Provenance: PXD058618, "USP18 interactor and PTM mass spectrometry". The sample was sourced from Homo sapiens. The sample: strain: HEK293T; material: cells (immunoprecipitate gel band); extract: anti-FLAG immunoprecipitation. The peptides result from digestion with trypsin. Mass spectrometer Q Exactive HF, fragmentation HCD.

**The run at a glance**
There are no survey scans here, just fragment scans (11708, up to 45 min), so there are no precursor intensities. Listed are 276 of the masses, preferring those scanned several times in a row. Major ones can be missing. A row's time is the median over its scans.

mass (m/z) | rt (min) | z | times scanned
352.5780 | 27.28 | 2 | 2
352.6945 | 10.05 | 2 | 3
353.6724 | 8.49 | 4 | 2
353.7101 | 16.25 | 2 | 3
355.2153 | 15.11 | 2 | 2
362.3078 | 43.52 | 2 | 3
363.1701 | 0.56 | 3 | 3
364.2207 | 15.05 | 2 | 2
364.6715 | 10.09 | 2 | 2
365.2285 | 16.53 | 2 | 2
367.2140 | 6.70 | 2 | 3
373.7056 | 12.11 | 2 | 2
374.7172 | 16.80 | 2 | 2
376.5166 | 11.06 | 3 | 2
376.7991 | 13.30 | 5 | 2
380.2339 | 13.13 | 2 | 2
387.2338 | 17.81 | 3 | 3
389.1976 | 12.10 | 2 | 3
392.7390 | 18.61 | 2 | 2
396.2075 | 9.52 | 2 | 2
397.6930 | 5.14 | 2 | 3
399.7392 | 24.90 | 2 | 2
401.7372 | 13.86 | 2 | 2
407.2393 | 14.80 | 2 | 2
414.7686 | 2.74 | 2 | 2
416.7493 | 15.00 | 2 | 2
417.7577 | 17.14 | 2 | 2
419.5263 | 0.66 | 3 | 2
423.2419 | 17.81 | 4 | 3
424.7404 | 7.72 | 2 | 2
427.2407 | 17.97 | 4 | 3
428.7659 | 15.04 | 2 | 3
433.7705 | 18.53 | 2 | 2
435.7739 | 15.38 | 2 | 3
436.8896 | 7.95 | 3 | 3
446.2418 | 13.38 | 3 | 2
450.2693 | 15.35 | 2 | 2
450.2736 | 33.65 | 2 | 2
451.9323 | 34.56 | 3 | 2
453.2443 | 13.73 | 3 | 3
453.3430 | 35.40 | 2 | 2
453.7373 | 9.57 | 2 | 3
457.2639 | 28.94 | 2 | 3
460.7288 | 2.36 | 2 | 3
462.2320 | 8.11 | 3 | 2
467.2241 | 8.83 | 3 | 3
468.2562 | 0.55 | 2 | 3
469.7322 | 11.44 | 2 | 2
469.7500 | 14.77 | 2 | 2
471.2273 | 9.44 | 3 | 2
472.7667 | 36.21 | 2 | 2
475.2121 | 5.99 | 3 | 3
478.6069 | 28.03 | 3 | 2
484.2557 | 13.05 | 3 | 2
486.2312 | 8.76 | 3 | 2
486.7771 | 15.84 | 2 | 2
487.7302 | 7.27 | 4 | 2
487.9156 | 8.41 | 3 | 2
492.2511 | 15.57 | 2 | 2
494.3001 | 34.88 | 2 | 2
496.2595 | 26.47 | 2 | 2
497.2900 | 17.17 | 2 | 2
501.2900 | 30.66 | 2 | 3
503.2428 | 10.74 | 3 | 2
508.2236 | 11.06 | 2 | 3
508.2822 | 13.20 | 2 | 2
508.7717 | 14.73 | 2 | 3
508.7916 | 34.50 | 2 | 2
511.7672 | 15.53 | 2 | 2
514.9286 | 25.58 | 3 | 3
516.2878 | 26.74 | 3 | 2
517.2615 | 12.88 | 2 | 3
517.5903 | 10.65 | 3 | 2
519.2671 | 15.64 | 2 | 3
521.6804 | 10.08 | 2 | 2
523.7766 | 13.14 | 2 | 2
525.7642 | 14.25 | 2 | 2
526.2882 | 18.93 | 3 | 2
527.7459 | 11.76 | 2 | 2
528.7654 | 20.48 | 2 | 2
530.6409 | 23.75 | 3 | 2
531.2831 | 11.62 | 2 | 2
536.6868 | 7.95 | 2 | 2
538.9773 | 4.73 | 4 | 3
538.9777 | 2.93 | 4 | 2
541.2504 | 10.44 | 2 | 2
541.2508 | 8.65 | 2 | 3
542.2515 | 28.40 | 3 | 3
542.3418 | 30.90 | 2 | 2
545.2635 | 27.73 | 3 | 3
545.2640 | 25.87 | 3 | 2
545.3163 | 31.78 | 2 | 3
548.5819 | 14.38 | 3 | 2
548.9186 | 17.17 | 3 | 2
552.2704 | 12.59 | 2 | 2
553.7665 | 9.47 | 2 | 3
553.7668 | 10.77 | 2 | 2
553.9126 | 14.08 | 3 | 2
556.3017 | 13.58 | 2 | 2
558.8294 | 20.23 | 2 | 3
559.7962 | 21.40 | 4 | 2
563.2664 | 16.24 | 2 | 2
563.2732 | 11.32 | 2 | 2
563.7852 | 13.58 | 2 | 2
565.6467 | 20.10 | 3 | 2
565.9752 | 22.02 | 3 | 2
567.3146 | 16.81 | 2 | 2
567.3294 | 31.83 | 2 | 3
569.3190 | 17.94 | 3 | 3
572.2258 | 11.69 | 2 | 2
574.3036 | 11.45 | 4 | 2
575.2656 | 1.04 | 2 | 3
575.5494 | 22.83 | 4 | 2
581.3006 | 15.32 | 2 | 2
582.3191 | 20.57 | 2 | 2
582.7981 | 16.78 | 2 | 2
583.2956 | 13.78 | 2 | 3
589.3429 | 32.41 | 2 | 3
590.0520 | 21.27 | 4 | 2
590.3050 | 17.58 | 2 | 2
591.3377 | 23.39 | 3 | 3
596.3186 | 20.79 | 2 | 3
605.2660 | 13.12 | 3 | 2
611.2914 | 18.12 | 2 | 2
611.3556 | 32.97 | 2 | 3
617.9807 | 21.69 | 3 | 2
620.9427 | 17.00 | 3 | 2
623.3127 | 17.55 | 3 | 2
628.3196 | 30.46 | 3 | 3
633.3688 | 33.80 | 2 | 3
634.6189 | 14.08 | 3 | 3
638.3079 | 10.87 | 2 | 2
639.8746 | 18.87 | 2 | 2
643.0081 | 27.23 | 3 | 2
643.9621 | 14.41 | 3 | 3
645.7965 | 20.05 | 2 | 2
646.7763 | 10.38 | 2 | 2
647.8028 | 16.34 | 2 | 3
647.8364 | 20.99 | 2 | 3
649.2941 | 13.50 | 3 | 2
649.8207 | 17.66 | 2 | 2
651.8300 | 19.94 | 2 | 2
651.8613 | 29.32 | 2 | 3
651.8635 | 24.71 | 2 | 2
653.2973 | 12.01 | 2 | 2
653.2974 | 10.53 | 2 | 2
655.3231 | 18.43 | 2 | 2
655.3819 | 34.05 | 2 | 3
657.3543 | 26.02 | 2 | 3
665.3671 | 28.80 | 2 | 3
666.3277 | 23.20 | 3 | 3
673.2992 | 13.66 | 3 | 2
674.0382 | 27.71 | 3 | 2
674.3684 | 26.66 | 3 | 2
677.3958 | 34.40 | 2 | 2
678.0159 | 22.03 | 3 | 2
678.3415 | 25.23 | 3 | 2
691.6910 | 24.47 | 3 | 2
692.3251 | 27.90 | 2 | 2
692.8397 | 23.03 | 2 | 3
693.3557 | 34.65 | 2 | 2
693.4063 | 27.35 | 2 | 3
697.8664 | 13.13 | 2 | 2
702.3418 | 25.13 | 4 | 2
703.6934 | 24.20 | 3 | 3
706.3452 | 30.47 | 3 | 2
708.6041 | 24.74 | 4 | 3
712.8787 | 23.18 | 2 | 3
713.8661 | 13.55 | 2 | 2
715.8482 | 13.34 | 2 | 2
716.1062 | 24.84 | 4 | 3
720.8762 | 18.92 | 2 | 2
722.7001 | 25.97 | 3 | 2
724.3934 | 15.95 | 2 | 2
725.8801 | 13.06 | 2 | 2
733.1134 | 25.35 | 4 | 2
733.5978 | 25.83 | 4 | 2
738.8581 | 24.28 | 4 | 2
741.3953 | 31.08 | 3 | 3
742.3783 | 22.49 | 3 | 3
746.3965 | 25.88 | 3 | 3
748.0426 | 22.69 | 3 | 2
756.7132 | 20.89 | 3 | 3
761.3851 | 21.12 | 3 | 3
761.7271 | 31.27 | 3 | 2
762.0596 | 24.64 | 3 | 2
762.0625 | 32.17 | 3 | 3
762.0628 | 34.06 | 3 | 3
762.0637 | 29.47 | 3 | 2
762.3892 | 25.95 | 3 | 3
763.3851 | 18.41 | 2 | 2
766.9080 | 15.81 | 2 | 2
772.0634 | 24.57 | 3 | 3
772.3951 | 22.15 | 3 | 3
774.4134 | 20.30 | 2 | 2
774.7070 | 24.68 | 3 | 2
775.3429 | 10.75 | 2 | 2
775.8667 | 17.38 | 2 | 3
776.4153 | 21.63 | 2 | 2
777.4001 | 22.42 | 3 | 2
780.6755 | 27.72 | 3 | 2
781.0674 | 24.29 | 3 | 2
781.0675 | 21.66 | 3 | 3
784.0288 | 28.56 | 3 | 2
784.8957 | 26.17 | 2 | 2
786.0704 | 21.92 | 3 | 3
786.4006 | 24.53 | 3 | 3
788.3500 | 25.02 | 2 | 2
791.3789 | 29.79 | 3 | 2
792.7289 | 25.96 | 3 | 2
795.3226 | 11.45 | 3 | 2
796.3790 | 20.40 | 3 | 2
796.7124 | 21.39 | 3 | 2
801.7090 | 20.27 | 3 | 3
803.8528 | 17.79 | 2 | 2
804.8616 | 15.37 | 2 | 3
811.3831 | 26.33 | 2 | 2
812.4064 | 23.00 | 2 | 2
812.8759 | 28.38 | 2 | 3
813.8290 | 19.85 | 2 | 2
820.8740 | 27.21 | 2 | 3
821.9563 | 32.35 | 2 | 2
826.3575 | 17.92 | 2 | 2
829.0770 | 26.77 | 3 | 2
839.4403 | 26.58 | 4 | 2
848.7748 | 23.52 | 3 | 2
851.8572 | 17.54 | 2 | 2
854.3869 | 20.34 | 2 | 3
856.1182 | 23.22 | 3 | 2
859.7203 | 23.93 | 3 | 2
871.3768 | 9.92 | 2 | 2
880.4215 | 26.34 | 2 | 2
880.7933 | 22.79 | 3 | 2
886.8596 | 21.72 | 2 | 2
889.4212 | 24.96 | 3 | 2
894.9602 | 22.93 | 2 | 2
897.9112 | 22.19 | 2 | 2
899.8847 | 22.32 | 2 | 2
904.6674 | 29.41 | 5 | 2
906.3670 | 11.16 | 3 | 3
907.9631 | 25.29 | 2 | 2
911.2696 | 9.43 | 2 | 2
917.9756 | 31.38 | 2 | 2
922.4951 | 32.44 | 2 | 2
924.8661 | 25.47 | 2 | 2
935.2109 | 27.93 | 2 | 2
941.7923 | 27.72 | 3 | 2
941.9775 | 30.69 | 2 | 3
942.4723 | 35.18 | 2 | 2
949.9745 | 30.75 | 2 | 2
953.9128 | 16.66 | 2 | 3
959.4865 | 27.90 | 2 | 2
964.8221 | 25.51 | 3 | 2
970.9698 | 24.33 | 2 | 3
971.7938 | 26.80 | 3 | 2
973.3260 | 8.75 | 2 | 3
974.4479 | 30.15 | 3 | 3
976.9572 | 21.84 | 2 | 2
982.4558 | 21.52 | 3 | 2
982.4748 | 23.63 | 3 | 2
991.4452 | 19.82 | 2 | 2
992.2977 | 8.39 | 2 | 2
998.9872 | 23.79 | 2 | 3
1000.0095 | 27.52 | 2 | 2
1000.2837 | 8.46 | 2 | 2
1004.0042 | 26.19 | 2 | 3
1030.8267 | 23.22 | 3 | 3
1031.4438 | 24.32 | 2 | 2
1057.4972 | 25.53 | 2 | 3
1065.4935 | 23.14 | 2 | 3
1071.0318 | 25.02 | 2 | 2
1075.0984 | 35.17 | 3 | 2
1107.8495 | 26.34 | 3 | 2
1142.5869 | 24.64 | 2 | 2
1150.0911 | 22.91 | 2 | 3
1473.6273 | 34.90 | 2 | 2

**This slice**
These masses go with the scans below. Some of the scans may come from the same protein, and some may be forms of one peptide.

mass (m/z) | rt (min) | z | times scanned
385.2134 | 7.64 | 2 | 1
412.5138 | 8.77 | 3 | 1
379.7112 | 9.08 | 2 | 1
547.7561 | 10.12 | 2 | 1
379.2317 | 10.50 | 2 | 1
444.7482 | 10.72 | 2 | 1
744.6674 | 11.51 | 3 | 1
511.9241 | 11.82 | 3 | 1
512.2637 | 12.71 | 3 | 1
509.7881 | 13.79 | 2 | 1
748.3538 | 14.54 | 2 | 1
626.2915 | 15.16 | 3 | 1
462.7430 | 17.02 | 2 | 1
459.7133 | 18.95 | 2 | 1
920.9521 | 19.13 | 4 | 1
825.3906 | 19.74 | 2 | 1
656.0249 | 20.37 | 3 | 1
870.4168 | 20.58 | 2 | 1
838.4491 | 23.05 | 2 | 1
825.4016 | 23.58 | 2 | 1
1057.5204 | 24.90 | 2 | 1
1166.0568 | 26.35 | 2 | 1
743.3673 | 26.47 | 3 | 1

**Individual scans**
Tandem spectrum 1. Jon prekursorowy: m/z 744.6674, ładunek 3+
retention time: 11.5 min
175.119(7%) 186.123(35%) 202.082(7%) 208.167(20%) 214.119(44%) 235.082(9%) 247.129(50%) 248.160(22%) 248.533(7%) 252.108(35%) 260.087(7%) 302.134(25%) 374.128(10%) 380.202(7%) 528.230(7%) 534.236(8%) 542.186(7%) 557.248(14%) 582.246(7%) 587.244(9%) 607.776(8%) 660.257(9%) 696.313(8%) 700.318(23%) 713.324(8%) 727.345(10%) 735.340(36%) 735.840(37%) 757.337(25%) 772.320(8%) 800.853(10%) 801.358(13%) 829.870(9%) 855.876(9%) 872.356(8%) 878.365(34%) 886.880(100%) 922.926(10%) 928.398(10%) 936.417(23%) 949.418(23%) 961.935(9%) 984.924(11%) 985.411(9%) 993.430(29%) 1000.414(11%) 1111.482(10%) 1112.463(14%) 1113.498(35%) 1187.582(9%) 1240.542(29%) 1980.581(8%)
ID: NHKEEM(ox)SQLTGQNSGDVNVE 0.99
Protein: Keratin, type I cytoskeletal 9 (KRT9, P35527) (or a close relative), a common contaminant
Peak annotations: int. VN-CO 186.123, int. NS 202.082, int. VN 214.119, b2-NH3 235.082, y2 247.129, b2 252.108, int. SGD 260.087, int. NSGD 374.128, b3 380.202, b9²⁺ 557.248, b10²⁺ 607.776, b12²⁺ 700.318, b13²⁺ 757.337, b14²⁺ 800.853, b14²⁺+i 801.358, b7 872.356, b16-NH3²⁺ 878.365, b16²⁺ 886.880, b17²⁺ 936.417, b18-NH3²⁺ 984.924, b18²⁺ 993.430, b8 1000.414, b9 1113.498

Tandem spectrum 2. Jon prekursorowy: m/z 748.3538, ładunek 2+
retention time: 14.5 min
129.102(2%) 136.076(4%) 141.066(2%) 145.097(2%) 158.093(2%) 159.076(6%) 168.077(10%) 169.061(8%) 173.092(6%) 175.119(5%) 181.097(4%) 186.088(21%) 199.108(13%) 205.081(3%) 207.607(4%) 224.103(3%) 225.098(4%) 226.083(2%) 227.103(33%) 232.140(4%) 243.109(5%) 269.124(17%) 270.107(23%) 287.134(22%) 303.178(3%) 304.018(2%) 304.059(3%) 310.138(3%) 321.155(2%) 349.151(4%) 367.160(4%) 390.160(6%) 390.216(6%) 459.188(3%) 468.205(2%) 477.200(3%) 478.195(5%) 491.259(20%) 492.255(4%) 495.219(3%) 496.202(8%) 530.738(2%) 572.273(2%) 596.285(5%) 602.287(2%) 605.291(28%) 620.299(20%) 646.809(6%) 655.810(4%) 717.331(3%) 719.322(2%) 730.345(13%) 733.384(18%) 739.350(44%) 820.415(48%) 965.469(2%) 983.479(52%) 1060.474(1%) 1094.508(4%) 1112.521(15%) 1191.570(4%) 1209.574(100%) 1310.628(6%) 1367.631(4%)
ID: QGTPEYSLETSAGR 0.99
Protein: Homeobox protein Hox-B9 (HOXB9, P17482)
Peak annotations: immonium Y 136.076, int. GT-H2O 141.066, a2 158.093, int. GT 159.076, b2-H2O 168.077, b2-NH3 169.061, y1 175.119, int. TP-H2O 181.097, b2 186.088, int. TP 199.108, int. PE 227.103, y2 232.140, b3-H2O 269.124, b3-NH3 270.107, b3 287.134, y3 303.178, b4-NH3 367.160, int. PEYS 477.200, y5 491.259, b5-H2O 495.219, b5-NH3 496.202, y11-H2O²⁺ 596.285, y6-H2O 602.287, y11²⁺ 605.291, y6 620.299, y12-H2O²⁺ 646.809, y12²⁺ 655.810, int. PEYSLE 719.322, y7 733.384, parent-H2O²⁺ 739.350, y8 820.415, y9-H2O 965.469, y9 983.479, y10-H2O 1094.508, y10 1112.521, y11-H2O 1191.570, y11 1209.574, y12 1310.628, y13 1367.631

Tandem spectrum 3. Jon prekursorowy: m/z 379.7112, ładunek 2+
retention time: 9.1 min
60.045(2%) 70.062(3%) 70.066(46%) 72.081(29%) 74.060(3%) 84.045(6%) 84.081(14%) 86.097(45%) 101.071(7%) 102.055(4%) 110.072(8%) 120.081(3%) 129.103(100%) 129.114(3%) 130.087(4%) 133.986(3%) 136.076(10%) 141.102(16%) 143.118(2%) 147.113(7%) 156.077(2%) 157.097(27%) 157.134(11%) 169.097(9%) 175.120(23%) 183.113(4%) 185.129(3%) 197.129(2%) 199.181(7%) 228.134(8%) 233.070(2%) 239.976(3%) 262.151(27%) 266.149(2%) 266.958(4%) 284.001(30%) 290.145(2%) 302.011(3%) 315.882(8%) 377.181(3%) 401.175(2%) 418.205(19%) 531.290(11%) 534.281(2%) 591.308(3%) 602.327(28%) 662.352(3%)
ID: GVALQDR 0.95
Protein: Ubiquitin-like protein ISG15 (ISG15, P05161)
Peak annotations: immonium V 72.081, immonium Q-NH3 84.045, immonium L/I 86.097, immonium Q 101.071, a2 129.103, immonium R 129.114, b2 157.097, int. AL-CO 157.134, y1 175.120, int. AL 185.129, b3 228.134, y4²⁺ 266.149, y2 290.145, y3-NH3 401.175, y3 418.205, y4 531.290, y5 602.327

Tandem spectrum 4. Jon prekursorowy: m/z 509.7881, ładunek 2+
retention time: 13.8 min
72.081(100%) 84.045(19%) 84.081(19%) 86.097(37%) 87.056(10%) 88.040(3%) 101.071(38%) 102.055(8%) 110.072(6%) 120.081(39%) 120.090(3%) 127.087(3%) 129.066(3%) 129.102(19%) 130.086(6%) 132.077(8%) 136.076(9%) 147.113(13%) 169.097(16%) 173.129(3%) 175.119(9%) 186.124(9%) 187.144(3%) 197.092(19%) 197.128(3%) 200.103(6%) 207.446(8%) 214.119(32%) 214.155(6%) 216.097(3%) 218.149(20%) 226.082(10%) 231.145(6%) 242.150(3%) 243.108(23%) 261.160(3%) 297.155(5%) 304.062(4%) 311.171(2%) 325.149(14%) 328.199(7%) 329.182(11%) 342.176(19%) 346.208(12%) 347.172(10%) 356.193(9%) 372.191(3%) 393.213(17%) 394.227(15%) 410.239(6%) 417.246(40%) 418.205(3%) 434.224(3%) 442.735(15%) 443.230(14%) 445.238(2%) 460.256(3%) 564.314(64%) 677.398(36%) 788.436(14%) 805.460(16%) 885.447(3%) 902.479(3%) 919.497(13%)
ID: VNQLFAQAK 0.99
Protein: Protein GUCD1 (GUCD1, Q96NT3)
Peak annotations: immonium V 72.081, immonium Q-NH3 84.045, immonium K-NH3 84.081, immonium L/I 86.097, immonium N 87.056, immonium Q 101.071, immonium F 120.081, y1-H2O 129.102, y1-NH3 130.086, y1 147.113, a2 186.124, b2-NH3 197.092, int. AQ 200.103, b2 214.119, int. QL-CO 214.155, y2 218.149, int. QL 242.150, int. NQ 243.108, int. LF 261.160, b3-NH3 325.149, y3-H2O 328.199, y3-NH3 329.182, b3 342.176, y3 346.208, int. FAQ 347.172, int. NQL 356.193, y4 417.246, int. FAQA 418.205, y8²⁺ 460.256, y5 564.314, y6 677.398, y7-NH3 788.436, y7 805.460, y8-NH3 902.479, y8 919.497

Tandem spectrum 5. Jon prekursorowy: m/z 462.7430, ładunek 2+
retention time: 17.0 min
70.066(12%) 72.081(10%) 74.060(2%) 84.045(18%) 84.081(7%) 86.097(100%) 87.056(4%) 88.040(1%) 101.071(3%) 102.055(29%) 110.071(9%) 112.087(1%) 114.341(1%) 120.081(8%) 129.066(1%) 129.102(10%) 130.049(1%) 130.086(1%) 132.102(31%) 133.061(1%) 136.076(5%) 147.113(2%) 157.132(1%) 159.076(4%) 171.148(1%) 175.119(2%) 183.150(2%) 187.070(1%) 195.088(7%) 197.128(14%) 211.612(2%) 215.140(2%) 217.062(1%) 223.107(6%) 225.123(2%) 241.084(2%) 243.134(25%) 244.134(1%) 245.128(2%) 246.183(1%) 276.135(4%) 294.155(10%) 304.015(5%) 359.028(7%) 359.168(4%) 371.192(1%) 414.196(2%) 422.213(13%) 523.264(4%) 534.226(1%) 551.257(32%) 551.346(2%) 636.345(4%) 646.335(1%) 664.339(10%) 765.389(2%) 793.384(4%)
ID: HGVQELEI 0.95
Protein: Keratin, type I cytoskeletal 9 (KRT9, P35527) (or a close relative), a common contaminant
Peak annotations: immonium V 72.081, immonium E-H2O 84.045, immonium L/I 86.097, immonium Q 101.071, immonium E 102.055, immonium H 110.071, y1 132.102, b2 195.088, b4²⁺ 211.612, y2-H2O 243.134, b5²⁺ 276.135, b3 294.155, int. QEL 371.192, int. GVQE 414.196, b4 422.213, a5 523.264, b5-NH3 534.226, b5 551.257, a6 636.345, b6-H2O 646.335, b6 664.339, a7 765.389, b7 793.384

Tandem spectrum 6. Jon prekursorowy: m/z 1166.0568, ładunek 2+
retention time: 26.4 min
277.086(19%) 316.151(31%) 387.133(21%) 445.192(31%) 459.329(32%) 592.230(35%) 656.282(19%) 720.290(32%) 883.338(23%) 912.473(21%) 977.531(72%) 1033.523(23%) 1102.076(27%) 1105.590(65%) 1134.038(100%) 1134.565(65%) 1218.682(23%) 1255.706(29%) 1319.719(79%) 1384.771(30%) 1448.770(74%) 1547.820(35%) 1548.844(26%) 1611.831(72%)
ID: SDLEM(ox)QYETLQEELM(ox)ALKK 0.99
Protein: Keratin, type I cytoskeletal 9 (KRT9, P35527) (or a close relative), a common contaminant
Peak annotations: int. EM(ox) 277.086, b3 316.151, b4 445.192, y4 459.329, b5 592.230, b6 720.290, b7 883.338, y8 977.531, y9 1105.590, y10 1218.682, y11 1319.719, y12-CH4SO 1384.771, y12 1448.770, y13 1611.831

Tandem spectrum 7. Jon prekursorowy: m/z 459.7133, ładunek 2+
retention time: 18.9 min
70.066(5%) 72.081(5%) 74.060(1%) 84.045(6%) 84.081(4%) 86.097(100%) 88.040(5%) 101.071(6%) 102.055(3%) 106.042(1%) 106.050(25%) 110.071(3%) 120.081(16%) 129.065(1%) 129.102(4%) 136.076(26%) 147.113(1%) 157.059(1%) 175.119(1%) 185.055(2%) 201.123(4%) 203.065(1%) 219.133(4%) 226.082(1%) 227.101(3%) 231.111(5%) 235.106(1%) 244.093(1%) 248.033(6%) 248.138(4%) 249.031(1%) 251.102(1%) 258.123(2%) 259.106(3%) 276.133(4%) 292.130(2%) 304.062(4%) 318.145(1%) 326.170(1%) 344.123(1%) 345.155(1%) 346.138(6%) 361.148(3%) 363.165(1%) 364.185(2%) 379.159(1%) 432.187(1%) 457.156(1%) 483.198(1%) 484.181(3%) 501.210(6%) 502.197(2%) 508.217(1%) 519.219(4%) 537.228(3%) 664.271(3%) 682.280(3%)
ID: QFSSSYLS 0.98
Protein: Keratin, type I cytoskeletal 9 (KRT9, P35527) (or a close relative), a common contaminant
Peak annotations: immonium Q-NH3 84.045, immonium L/I 86.097, y1-H2O 88.040, a1 101.071, y1 106.050, immonium F 120.081, immonium Y 136.076, y2-H2O 201.123, y2 219.133, int. FS 235.106, a2 248.138, int. SY 251.102, b2-H2O 258.123, b2-NH3 259.106, b2 276.133, b3-H2O 345.155, b3-NH3 346.138, b3 363.165, y3-H2O 364.185, b4-H2O 432.187, b5-H2O 519.219, b5 537.228, b6-H2O 682.280

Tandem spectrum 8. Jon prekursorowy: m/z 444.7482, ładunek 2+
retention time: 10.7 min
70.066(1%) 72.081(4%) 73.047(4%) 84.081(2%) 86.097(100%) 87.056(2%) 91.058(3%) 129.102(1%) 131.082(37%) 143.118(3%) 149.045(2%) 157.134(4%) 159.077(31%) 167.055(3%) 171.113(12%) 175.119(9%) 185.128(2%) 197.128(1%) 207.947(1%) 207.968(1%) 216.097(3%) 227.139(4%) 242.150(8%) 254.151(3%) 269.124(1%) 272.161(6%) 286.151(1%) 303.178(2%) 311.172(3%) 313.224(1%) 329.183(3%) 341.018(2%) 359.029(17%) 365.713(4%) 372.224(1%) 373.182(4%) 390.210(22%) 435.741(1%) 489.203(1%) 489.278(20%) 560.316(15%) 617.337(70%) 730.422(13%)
ID: SALGAVSQR 0.99
Protein: Protein PIMREG (PIMREG, Q9BSJ6)
Peak annotations: immonium V 72.081, immonium L/I 86.097, a2 131.082, int. LG-CO 143.118, int. AL-CO 157.134, b2 159.077, int. LG 171.113, y1 175.119, int. AL 185.128, int. SQ 216.097, int. ALG 242.150, b3-H2O 254.151, b3 272.161, y2-NH3 286.151, y2 303.178, b4-H2O 311.172, b4 329.183, y7²⁺ 365.713, y3-NH3 373.182, y3 390.210, parent-H2O²⁺ 435.741, y4 489.278, y5 560.316, y6 617.337, y7 730.422

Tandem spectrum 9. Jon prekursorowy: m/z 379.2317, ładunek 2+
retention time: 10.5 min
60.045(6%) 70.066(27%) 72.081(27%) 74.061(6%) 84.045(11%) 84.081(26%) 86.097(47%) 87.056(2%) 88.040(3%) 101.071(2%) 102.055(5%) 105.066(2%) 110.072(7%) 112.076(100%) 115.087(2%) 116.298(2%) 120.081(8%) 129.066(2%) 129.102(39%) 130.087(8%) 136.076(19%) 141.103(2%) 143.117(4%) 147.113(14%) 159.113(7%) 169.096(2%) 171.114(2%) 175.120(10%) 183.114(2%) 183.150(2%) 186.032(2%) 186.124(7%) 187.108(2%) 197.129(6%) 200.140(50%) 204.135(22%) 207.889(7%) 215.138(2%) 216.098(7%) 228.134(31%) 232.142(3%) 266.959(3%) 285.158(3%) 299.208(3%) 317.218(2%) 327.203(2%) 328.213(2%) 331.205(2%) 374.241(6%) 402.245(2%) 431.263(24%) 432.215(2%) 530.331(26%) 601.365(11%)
ID: NIVINGK 0.60
Peak annotations: immonium V 72.081, immonium K-NH3 84.081, immonium L/I 86.097, a1 87.056, y1-H2O 129.102, y1-NH3 130.087, y1 147.113, y2-H2O 186.124, y2-NH3 187.108, a2 200.140, y2 204.135, b2 228.134, int. ING 285.158, a3 299.208, b3 327.203, y4 431.263, y5 530.331

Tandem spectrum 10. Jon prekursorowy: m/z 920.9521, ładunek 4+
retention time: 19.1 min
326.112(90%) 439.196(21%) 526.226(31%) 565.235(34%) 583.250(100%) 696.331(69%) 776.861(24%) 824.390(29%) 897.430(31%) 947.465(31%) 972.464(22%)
ID: SLQHQEQLEDSKELQPVVSHQETSVGALGSLC(triox)R 0.40
Protein: Protein PIMREG (PIMREG, Q9BSJ6), if the peptide is right
Peak annotations: y2 326.112, y3 439.196, y4 526.226, y5-H2O 565.235, y5 583.250, y6 696.331, b13²⁺ 776.861, y8 824.390, b15²⁺ 897.430, b8-NH3 947.465

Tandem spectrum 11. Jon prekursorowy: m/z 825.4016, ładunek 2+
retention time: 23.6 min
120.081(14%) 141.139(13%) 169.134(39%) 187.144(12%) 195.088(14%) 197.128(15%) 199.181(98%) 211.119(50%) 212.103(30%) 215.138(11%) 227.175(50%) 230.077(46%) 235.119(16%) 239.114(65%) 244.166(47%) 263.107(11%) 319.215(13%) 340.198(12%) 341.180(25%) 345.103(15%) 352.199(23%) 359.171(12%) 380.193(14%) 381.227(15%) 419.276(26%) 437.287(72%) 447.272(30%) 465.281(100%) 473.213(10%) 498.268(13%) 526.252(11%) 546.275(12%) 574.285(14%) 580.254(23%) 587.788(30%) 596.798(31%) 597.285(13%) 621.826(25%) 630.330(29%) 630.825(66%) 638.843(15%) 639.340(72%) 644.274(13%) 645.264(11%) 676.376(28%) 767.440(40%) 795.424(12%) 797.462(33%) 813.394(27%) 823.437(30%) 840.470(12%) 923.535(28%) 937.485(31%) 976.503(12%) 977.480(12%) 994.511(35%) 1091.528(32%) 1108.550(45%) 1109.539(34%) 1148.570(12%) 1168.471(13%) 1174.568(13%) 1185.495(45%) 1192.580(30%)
ID: LPFC(triox)AM(ox)GVSSVIHPK 0.30
Protein: Oxygen-dependent coproporphyrinogen-III oxidase, mitochondrial (CPOX, P36551), if the peptide is right
Peak annotations: immonium F 120.081, y2 244.166, y3 381.227, b5 580.254, y7 767.440, y9 923.535

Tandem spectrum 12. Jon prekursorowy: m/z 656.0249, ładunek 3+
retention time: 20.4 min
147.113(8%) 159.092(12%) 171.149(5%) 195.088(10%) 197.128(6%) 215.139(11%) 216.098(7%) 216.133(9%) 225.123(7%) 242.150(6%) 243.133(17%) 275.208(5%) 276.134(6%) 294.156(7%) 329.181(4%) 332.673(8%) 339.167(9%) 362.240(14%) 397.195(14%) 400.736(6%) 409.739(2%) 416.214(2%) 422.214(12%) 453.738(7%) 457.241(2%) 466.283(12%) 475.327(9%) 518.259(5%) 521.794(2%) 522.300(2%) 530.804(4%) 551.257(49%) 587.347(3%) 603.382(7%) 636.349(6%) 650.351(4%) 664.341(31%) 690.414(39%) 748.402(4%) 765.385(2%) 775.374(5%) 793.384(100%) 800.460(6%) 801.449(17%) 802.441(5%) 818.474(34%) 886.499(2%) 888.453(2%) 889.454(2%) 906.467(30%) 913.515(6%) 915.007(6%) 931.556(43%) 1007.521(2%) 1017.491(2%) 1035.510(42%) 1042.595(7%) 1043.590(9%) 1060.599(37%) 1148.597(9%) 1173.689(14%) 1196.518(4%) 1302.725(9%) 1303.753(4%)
Relative to scan 5, this peptide measures about 1041.58 Da heavier. Recurring here: that scan's b2, b3, b4, b5, b5²⁺, b6 and b7. Shifted by that mass: that scan's y1 to 1173.689 (y10 here).
ID: HGVQELEIELQSQLSKK 0.99
Protein: Keratin, type I cytoskeletal 9 (KRT9, P35527) (or a close relative), a common contaminant
Peak annotations: y1 147.113, b2 195.088, int. EL-CO 215.139, int. QS 216.098, int. SK 216.133, int. EL-H2O 225.123, int. LQ 242.150, int. EL 243.133, y2 275.208, b5²⁺ 276.134, b3 294.156, int. LQS 329.181, b6²⁺ 332.673, y3 362.240, b7²⁺ 397.195, y7-H2O²⁺ 400.736, y7²⁺ 409.739, int. SQLS 416.214, b4 422.214, b8²⁺ 453.738, int. LQSQ 457.241, y8²⁺ 466.283, y4 475.327, b9²⁺ 518.259, y9-H2O²⁺ 521.794, y9-H2O²⁺+i 522.300, y9²⁺ 530.804, b5 551.257, y10²⁺ 587.347, y5 603.382, a6 636.349, parent-NH3³⁺ 650.351, b6 664.341, y6 690.414, a7 765.385, b7-H2O 775.374, b7 793.384, y7-H2O 800.460, y7-NH3 801.449, y7 818.474, y15²⁺ 886.499, b8-H2O 888.453, b8 906.467, y16²⁺ 915.007, y8 931.556, a9 1007.521, b9-H2O 1017.491, b9 1035.510, y9-H2O 1042.595, y9 1060.599, b10 1148.597, y10 1173.689, y11 1302.725

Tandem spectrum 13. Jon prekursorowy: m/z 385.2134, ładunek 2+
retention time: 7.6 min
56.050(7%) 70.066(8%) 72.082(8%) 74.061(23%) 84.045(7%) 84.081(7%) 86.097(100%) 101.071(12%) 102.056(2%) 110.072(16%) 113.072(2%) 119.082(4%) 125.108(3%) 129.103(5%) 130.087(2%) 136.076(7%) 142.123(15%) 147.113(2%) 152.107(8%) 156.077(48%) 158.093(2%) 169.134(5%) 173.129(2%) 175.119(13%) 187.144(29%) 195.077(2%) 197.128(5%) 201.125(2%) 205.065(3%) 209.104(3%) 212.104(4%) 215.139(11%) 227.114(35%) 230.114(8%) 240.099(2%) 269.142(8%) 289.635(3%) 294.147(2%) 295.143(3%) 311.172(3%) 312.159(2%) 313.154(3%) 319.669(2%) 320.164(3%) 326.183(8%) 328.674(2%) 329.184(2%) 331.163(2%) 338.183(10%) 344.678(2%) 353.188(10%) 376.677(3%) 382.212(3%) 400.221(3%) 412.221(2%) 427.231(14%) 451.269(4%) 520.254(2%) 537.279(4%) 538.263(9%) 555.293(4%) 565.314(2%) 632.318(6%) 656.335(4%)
ID: LTQTVAH 0.99
Protein: Ubiquitin-like protein ISG15 (ISG15, P05161)
Peak annotations: immonium V 72.082, immonium T 74.061, immonium Q-NH3 84.045, immonium L/I 86.097, immonium Q 101.071, immonium H 110.072, y1 156.077, int. TV-CO 173.129, a2 187.144, b2-H2O 197.128, int. TV 201.125, y2-H2O 209.104, int. TQ-H2O 212.104, b2 215.139, y2 227.114, int. TQ 230.114, y5-H2O²⁺ 269.142, int. QTV-H2O 311.172, int. TQT-H2O 313.154, y6-H2O²⁺ 319.669, y6-NH3²⁺ 320.164, y3 326.183, y6²⁺ 328.674, int. QTV 329.184, int. TQT 331.163, int. QTVA 400.221, y4 427.231, y5-H2O 537.279, y5-NH3 538.263, y5 555.293, y6 656.335

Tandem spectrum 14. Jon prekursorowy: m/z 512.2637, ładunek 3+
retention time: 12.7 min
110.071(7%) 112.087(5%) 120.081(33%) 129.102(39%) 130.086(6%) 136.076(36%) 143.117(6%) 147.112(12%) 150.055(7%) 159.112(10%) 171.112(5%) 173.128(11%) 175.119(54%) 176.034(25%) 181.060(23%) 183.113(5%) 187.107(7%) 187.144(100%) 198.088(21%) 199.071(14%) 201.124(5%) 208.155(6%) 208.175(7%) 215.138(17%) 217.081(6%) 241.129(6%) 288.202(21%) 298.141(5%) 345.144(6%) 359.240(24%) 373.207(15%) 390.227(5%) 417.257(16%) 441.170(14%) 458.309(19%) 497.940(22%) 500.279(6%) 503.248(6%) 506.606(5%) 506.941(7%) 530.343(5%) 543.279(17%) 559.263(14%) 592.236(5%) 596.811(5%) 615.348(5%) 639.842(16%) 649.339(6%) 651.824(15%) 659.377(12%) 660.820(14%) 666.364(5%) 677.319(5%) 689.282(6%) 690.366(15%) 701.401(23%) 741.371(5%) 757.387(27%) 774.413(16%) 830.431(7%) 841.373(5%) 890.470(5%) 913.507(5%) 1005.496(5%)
ID: TIESVDFQKNPEK 0.99
Protein: Serpin B12 (SERPINB12, Q96P63)
Peak annotations: immonium F 120.081, y1-H2O 129.102, y1-NH3 130.086, y1 147.112, y3²⁺ 187.107, a2 187.144, b2 215.138, y3 373.207, y8²⁺ 503.248, y5 615.348, y11-H2O²⁺ 651.824, y11²⁺ 660.820, y7 890.470, y8 1005.496

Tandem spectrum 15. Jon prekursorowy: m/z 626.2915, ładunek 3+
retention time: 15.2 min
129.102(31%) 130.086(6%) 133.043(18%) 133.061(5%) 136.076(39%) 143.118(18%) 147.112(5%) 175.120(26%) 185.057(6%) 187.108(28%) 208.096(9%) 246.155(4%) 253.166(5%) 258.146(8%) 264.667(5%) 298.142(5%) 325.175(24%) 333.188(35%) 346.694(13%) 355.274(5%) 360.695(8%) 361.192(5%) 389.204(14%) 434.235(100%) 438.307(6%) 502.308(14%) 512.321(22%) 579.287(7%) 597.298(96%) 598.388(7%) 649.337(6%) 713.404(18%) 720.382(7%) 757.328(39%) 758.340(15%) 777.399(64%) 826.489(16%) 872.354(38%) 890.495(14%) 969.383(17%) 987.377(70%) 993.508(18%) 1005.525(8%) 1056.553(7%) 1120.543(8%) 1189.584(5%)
ID: KLLM(ox)M(ox)AGIDDC(cam)YTSAR 0.99
Protein: Small ribosomal subunit protein uS5 (RPS2, P15880)
Peak annotations: immonium C(cam) 133.043, immonium Y 136.076, y1 175.120, y2 246.155, b5²⁺ 325.175, y3 333.188, b3 355.274, b6²⁺ 360.695, b7²⁺ 389.204, y4 434.235, b4-CH4SO 438.307, b4 502.308, y5-H2O 579.287, y5 597.298, b5 649.337, b7-CH4SO 713.404, b6 720.382, y6 757.328, b7 777.399, b8-CH4SO 826.489, y7 872.354, b8 890.495, y8-H2O 969.383, y8 987.377, b9 1005.525, b10 1120.543

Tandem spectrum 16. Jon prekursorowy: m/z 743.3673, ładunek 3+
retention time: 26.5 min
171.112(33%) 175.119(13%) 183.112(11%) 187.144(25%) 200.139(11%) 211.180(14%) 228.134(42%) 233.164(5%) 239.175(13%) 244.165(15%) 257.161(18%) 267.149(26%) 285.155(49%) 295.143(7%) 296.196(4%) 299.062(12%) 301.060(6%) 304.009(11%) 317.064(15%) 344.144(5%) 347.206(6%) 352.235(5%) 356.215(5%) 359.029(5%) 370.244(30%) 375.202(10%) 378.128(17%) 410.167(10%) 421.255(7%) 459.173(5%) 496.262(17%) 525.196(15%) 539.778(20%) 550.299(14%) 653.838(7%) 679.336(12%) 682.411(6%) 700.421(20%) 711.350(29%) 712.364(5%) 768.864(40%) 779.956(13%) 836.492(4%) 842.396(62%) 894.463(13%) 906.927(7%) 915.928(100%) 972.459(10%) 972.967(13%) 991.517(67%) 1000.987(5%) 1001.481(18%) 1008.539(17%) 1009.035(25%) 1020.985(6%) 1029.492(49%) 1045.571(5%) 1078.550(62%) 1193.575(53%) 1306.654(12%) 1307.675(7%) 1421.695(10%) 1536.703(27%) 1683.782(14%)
ID: GIGGIFFDDLDSPSKEEVFR 0.99
Protein: Oxygen-dependent coproporphyrinogen-III oxidase, mitochondrial (CPOX, P36551)
Peak annotations: b2 171.112, y1 175.119, a3 200.139, b3 228.134, a4 257.161, b4-H2O 267.149, b4 285.155, int. FF 295.143, int. DDL 344.144, int. GGIF 375.202, int. FDD 378.128, int. FFD 410.167, y3 421.255, int. DDLD 459.173, y8²⁺ 496.262, int. FFDD 525.196, y9²⁺ 539.778, y4 550.299, y11²⁺ 653.838, y5 679.336, y12²⁺ 711.350, y13²⁺ 768.864, y14²⁺ 842.396, y7 894.463, y15-H2O²⁺ 906.927, y15²⁺ 915.928, y16²⁺ 972.459, y16²⁺+i 972.967, y8 991.517, y17²⁺ 1000.987, y18-NH3²⁺ 1020.985, y18²⁺ 1029.492, y9 1078.550, y10 1193.575, y11 1306.654, y12 1421.695, y13 1536.703, y14 1683.782

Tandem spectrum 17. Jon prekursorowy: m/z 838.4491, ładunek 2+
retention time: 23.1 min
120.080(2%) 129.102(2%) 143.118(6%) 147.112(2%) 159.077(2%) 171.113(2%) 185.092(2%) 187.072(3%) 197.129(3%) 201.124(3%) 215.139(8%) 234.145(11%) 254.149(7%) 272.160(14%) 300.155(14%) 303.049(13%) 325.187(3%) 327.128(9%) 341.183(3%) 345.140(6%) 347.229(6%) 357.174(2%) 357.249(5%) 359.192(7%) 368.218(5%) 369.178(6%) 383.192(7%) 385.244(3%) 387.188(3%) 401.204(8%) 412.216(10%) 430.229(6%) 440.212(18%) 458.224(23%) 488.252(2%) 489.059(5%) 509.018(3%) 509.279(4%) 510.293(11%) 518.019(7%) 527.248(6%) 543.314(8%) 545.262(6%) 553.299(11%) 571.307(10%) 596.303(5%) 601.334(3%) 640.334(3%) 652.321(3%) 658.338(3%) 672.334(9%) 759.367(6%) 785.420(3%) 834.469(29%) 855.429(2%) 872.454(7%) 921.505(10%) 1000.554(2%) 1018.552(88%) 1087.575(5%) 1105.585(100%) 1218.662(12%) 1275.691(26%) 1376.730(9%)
ID: ADLTGISPSPNLYLSK 0.99
Protein: Serpin B12 (SERPINB12, Q96P63)
Peak annotations: y1-H2O 129.102, int. GI-CO 143.118, y1 147.112, a2 159.077, int. GI 171.113, int. SP 185.092, b2 187.072, int. LT-H2O 197.129, int. IS 201.124, int. LT 215.139, y2 234.145, a3 272.160, b3 300.155, int. PNL 325.187, y3 347.229, int. TGIS 359.192, int. SPSP 369.178, b4-H2O 383.192, int. LTGI 385.244, int. DLTG 387.188, b4 401.204, int. SPNL 412.216, a5 430.229, b5-H2O 440.212, b5 458.224, int. PNLY 488.252, y4 510.293, a6 543.314, y10²⁺ 553.299, b6 571.307, y11-NH3²⁺ 601.334, b7-H2O 640.334, b7 658.338, int. PSPNLY 672.334, y7 834.469, y8 921.505, y9-H2O 1000.554, y9 1018.552, y10-H2O 1087.575, y10 1105.585, y11 1218.662, y12 1275.691, y13 1376.730

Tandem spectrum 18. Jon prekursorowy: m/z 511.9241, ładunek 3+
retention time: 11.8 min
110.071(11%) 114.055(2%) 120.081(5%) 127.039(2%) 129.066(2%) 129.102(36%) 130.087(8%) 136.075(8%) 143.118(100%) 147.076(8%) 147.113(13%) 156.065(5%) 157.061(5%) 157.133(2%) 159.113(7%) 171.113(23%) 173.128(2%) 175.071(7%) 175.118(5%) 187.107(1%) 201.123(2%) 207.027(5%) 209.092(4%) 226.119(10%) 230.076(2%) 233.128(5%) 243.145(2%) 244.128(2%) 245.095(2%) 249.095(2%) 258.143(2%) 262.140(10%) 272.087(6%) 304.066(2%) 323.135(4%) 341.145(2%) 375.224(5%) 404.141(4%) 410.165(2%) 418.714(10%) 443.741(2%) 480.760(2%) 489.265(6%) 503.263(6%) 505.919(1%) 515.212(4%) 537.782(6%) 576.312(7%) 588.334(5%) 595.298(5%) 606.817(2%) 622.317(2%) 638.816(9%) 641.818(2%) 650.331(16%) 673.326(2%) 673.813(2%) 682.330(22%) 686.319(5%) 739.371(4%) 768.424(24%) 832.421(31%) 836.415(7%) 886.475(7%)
ID: GLSSDNKPM(ox)VNLDK 0.99
Protein: SAP domain-containing ribonucleoprotein (SARNP, P82979)
Peak annotations: y1-H2O 129.102, y1-NH3 130.087, a2 143.118, int. SS-CO 147.076, y1 147.113, int. SS-H2O 157.061, b2 171.113, int. LS-CO 173.128, int. SS 175.071, int. LS 201.123, int. DN 230.076, int. NK 243.145, y2-H2O 244.128, int. PM(ox) 245.095, b3 258.143, y2 262.140, y3 375.224, int. SSDN 404.141, y8²⁺ 480.760, y4 489.265, parent-H2O³⁺ 505.919, y9²⁺ 537.782, y5 588.334, y10²⁺ 595.298, y11-CH4SO²⁺ 606.817, y11²⁺ 638.816, y12-CH4SO²⁺ 650.331, y12-H2O²⁺ 673.326, y12-NH3²⁺ 673.813, y12²⁺ 682.330, int. PM(ox)VNLD 686.319, y7-CH4SO 768.424, y7 832.421

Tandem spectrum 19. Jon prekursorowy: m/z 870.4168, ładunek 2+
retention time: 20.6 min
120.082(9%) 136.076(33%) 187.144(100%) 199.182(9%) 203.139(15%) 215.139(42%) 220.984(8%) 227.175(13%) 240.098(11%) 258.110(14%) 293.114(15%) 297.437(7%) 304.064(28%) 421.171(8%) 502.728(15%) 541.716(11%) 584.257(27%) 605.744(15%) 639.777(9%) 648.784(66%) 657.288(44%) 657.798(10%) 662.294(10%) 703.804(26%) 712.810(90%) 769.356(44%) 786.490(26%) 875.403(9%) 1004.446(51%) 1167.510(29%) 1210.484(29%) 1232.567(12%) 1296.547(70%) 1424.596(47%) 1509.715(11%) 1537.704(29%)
ID: TLNDM(ox)RQEYEQLIA 0.99
Protein: Keratin, type I cytoskeletal 9 (KRT9, P35527) (or a close relative), a common contaminant
Peak annotations: immonium Y 136.076, a2 187.144, int. LI-CO 199.182, y2 203.139, b2 215.139, int. LI 227.175, int. QE-H2O 240.098, int. QE 258.110, int. EY 293.114, int. QEY 421.171, b8²⁺ 502.728, b9²⁺ 584.257, b10-H2O²⁺ 639.777, b10²⁺ 648.784, b11-H2O²⁺ 703.804, b11²⁺ 712.810, b12²⁺ 769.356, b7 875.403, b8 1004.446, b9 1167.510, b10 1296.547, b11 1424.596, b12 1537.704

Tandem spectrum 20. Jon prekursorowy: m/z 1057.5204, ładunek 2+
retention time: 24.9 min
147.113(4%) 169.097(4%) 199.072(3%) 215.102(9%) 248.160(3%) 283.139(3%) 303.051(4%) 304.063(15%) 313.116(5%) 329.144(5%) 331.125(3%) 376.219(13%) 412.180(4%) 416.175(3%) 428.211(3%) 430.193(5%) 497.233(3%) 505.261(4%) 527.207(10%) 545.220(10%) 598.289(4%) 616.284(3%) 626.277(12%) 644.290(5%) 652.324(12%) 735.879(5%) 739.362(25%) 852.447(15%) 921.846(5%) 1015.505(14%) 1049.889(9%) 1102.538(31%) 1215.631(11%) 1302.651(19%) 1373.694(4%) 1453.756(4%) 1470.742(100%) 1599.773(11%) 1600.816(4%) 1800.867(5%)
ID: VDVGGSEPASLSYLSFEGATK 0.99
Protein: Exosome complex component RRP40 (EXOSC3, Q9NQT5)
Peak annotations: y1 147.113, int. PA 169.097, b2 215.102, y2 248.160, int. DVGG 329.144, int. GGSE 331.125, y4 376.219, b5 428.211, b6-H2O 497.233, y5 505.261, b7-H2O 626.277, b7 644.290, y6 652.324, y14²⁺ 735.879, y7 739.362, y8 852.447, y9 1015.505, y10 1102.538, y11 1215.631, y12 1302.651, y13 1373.694, y14 1470.742, y15 1599.773, y18 1800.867

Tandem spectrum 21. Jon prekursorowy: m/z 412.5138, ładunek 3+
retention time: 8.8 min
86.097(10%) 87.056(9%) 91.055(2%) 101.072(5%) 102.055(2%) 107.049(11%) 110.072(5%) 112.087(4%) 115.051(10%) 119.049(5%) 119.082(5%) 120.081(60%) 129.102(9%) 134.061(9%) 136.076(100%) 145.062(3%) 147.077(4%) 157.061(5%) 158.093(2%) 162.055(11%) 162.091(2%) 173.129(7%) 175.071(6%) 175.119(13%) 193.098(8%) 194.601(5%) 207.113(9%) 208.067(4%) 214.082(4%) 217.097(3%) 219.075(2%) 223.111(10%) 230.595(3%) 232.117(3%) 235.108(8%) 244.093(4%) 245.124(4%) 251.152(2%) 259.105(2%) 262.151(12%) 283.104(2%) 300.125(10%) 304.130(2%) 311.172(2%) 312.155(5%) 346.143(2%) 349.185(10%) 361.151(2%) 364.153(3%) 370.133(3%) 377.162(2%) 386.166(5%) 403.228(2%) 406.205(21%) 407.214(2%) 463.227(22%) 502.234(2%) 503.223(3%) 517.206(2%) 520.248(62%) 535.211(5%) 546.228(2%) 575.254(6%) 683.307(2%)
ID: FSSSSGYGGGSSR 0.99
Protein: Keratin, type I cytoskeletal 9 (KRT9, P35527) (or a close relative), a common contaminant
Peak annotations: int. GG-CO 87.056, immonium R-NH3 112.087, int. GG 115.051, immonium F 120.081, immonium Y 136.076, int. SG 145.062, int. SS-CO 147.077, int. SS-H2O 157.061, y1-NH3 158.093, int. SS 175.071, y1 175.119, y4-H2O²⁺ 194.601, a2 207.113, b2-H2O 217.097, y5-H2O²⁺ 223.111, y5²⁺ 232.117, b2 235.108, y2-NH3 245.124, int. GGGS 259.105, y2 262.151, b3-H2O 304.130, y3 349.185, y4 406.205, y5 463.227, y6-H2O 502.234, y6-NH3 503.223, y6 520.248, b6-H2O 535.211, y7 683.307

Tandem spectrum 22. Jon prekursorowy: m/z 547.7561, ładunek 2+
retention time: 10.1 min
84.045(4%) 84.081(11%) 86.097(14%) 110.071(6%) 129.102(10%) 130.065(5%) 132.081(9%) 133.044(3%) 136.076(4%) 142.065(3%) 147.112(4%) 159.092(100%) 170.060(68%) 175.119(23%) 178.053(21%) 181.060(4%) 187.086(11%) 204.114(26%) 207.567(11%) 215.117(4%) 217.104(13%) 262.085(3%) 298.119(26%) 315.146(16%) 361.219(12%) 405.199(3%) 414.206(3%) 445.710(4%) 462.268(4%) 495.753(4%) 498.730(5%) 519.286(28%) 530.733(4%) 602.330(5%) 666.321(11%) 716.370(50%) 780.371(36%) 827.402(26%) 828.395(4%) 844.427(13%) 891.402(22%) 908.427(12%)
ID: WQNM(ox)GTSVR 0.99
Protein: Protein PIMREG (PIMREG, Q9BSJ6)
Peak annotations: immonium Q-NH3 84.045, immonium W 159.092, y1 175.119, int. NM(ox) 262.085, b2-NH3 298.119, b2 315.146, y3 361.219, y8-H2O²⁺ 445.710, y4 462.268, y5 519.286, y6-CH4SO 602.330, y6 666.321, y7-CH4SO 716.370, y7 780.371, y8-CH4SO 844.427, y8-NH3 891.402, y8 908.427

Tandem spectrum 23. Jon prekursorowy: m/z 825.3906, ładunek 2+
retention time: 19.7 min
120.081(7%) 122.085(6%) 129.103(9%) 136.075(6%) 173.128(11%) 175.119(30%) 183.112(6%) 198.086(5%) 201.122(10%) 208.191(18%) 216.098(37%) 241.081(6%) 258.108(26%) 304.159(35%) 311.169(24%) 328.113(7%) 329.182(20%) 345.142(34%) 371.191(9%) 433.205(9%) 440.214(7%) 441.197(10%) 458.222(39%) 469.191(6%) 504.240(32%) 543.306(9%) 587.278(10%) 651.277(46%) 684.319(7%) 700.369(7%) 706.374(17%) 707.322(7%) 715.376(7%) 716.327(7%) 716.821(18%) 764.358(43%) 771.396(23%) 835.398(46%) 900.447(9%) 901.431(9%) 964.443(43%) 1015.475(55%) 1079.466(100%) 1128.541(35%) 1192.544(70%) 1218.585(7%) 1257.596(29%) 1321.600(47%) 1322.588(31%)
ID: LSQELDEAIM(ox)AEER 0.99
Protein: Protein PIMREG (PIMREG, Q9BSJ6)
Peak annotations: a2 173.128, y1 175.119, b2-H2O 183.112, int. SQ-H2O 198.086, b2 201.122, int. SQ 216.098, int. QE 258.108, y2 304.159, b3-H2O 311.169, b3 329.182, int. SQE 345.142, int. QEL 371.191, y3 433.205, b4-H2O 440.214, b4-NH3 441.197, b4 458.222, y4 504.240, y5-CH4SO 587.278, y5 651.277, y12-H2O²⁺ 716.327, y12-NH3²⁺ 716.821, y6 764.358, y7-CH4SO 771.396, y7 835.398, y8-CH4SO 900.447, y8 964.443, y9 1079.466, b10-H2O 1128.541, y10 1192.544, y11-CH4SO 1257.596, y11 1321.600

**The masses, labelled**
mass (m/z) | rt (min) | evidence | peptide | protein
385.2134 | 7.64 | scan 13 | LTQTVAH | ISG15
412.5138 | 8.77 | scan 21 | FSSSSGYGGGSSR | KRT9 (or a close relative), a contaminant
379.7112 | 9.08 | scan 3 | GVALQDR | ISG15
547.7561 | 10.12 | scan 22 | WQNM(ox)GTSVR | PIMREG
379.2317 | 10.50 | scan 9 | NIVINGK (uncertain) | -
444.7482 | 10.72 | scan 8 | SALGAVSQR | PIMREG
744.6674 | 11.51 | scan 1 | NHKEEM(ox)SQLTGQNSGDVNVE | KRT9 (or a close relative), a contaminant
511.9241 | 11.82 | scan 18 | GLSSDNKPM(ox)VNLDK | SARNP
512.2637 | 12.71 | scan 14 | TIESVDFQKNPEK | SERPINB12
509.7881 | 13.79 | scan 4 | VNQLFAQAK | GUCD1
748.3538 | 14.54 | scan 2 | QGTPEYSLETSAGR | HOXB9
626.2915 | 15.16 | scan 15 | KLLM(ox)M(ox)AGIDDC(cam)YTSAR | RPS2
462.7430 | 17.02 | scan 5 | HGVQELEI | KRT9 (or a close relative), a contaminant
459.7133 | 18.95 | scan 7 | QFSSSYLS | KRT9 (or a close relative), a contaminant
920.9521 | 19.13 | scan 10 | SLQHQEQLEDSKELQPVVSHQETSVGALGSLC(triox)R (only a guess) | PIMREG, if the peptide is right
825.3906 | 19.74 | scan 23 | LSQELDEAIM(ox)AEER | PIMREG
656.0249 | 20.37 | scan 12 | HGVQELEIELQSQLSKK | KRT9 (or a close relative), a contaminant
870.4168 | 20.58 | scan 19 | TLNDM(ox)RQEYEQLIA | KRT9 (or a close relative), a contaminant
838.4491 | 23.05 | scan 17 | ADLTGISPSPNLYLSK | SERPINB12
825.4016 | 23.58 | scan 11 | LPFC(triox)AM(ox)GVSSVIHPK (only a guess) | CPOX, if the peptide is right
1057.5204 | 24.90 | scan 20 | VDVGGSEPASLSYLSFEGATK | EXOSC3
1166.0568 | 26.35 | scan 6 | SDLEM(ox)QYETLQEELM(ox)ALKK | KRT9 (or a close relative), a contaminant
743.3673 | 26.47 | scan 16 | GIGGIFFDDLDSPSKEEVFR | CPOX

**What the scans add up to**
- Scans 1, 5, 6, 7, 12, 19 and 21: 7 peptides of Keratin, type I cytoskeletal 9 (KRT9, P35527), a common contaminant. These scans cover residues 5-12, 47-59, 272-310, 322-335 and 375-391 of its 623 residues.
- Scans 3 and 13: 2 peptides of Ubiquitin-like protein ISG15 (ISG15, P05161). These scans cover residues 51-57 and 100-106 of its 165 residues.
- Scans 8, 22 and 23: 3 peptides of Protein PIMREG (PIMREG, Q9BSJ6). These scans cover residues 5-13, 91-99 and 216-229 of its 248 residues. Scan 10 may belong here too.
- Scans 14 and 17: 2 peptides of Serpin B12 (SERPINB12, Q96P63). These scans cover residues 141-153 and 328-343 of its 405 residues.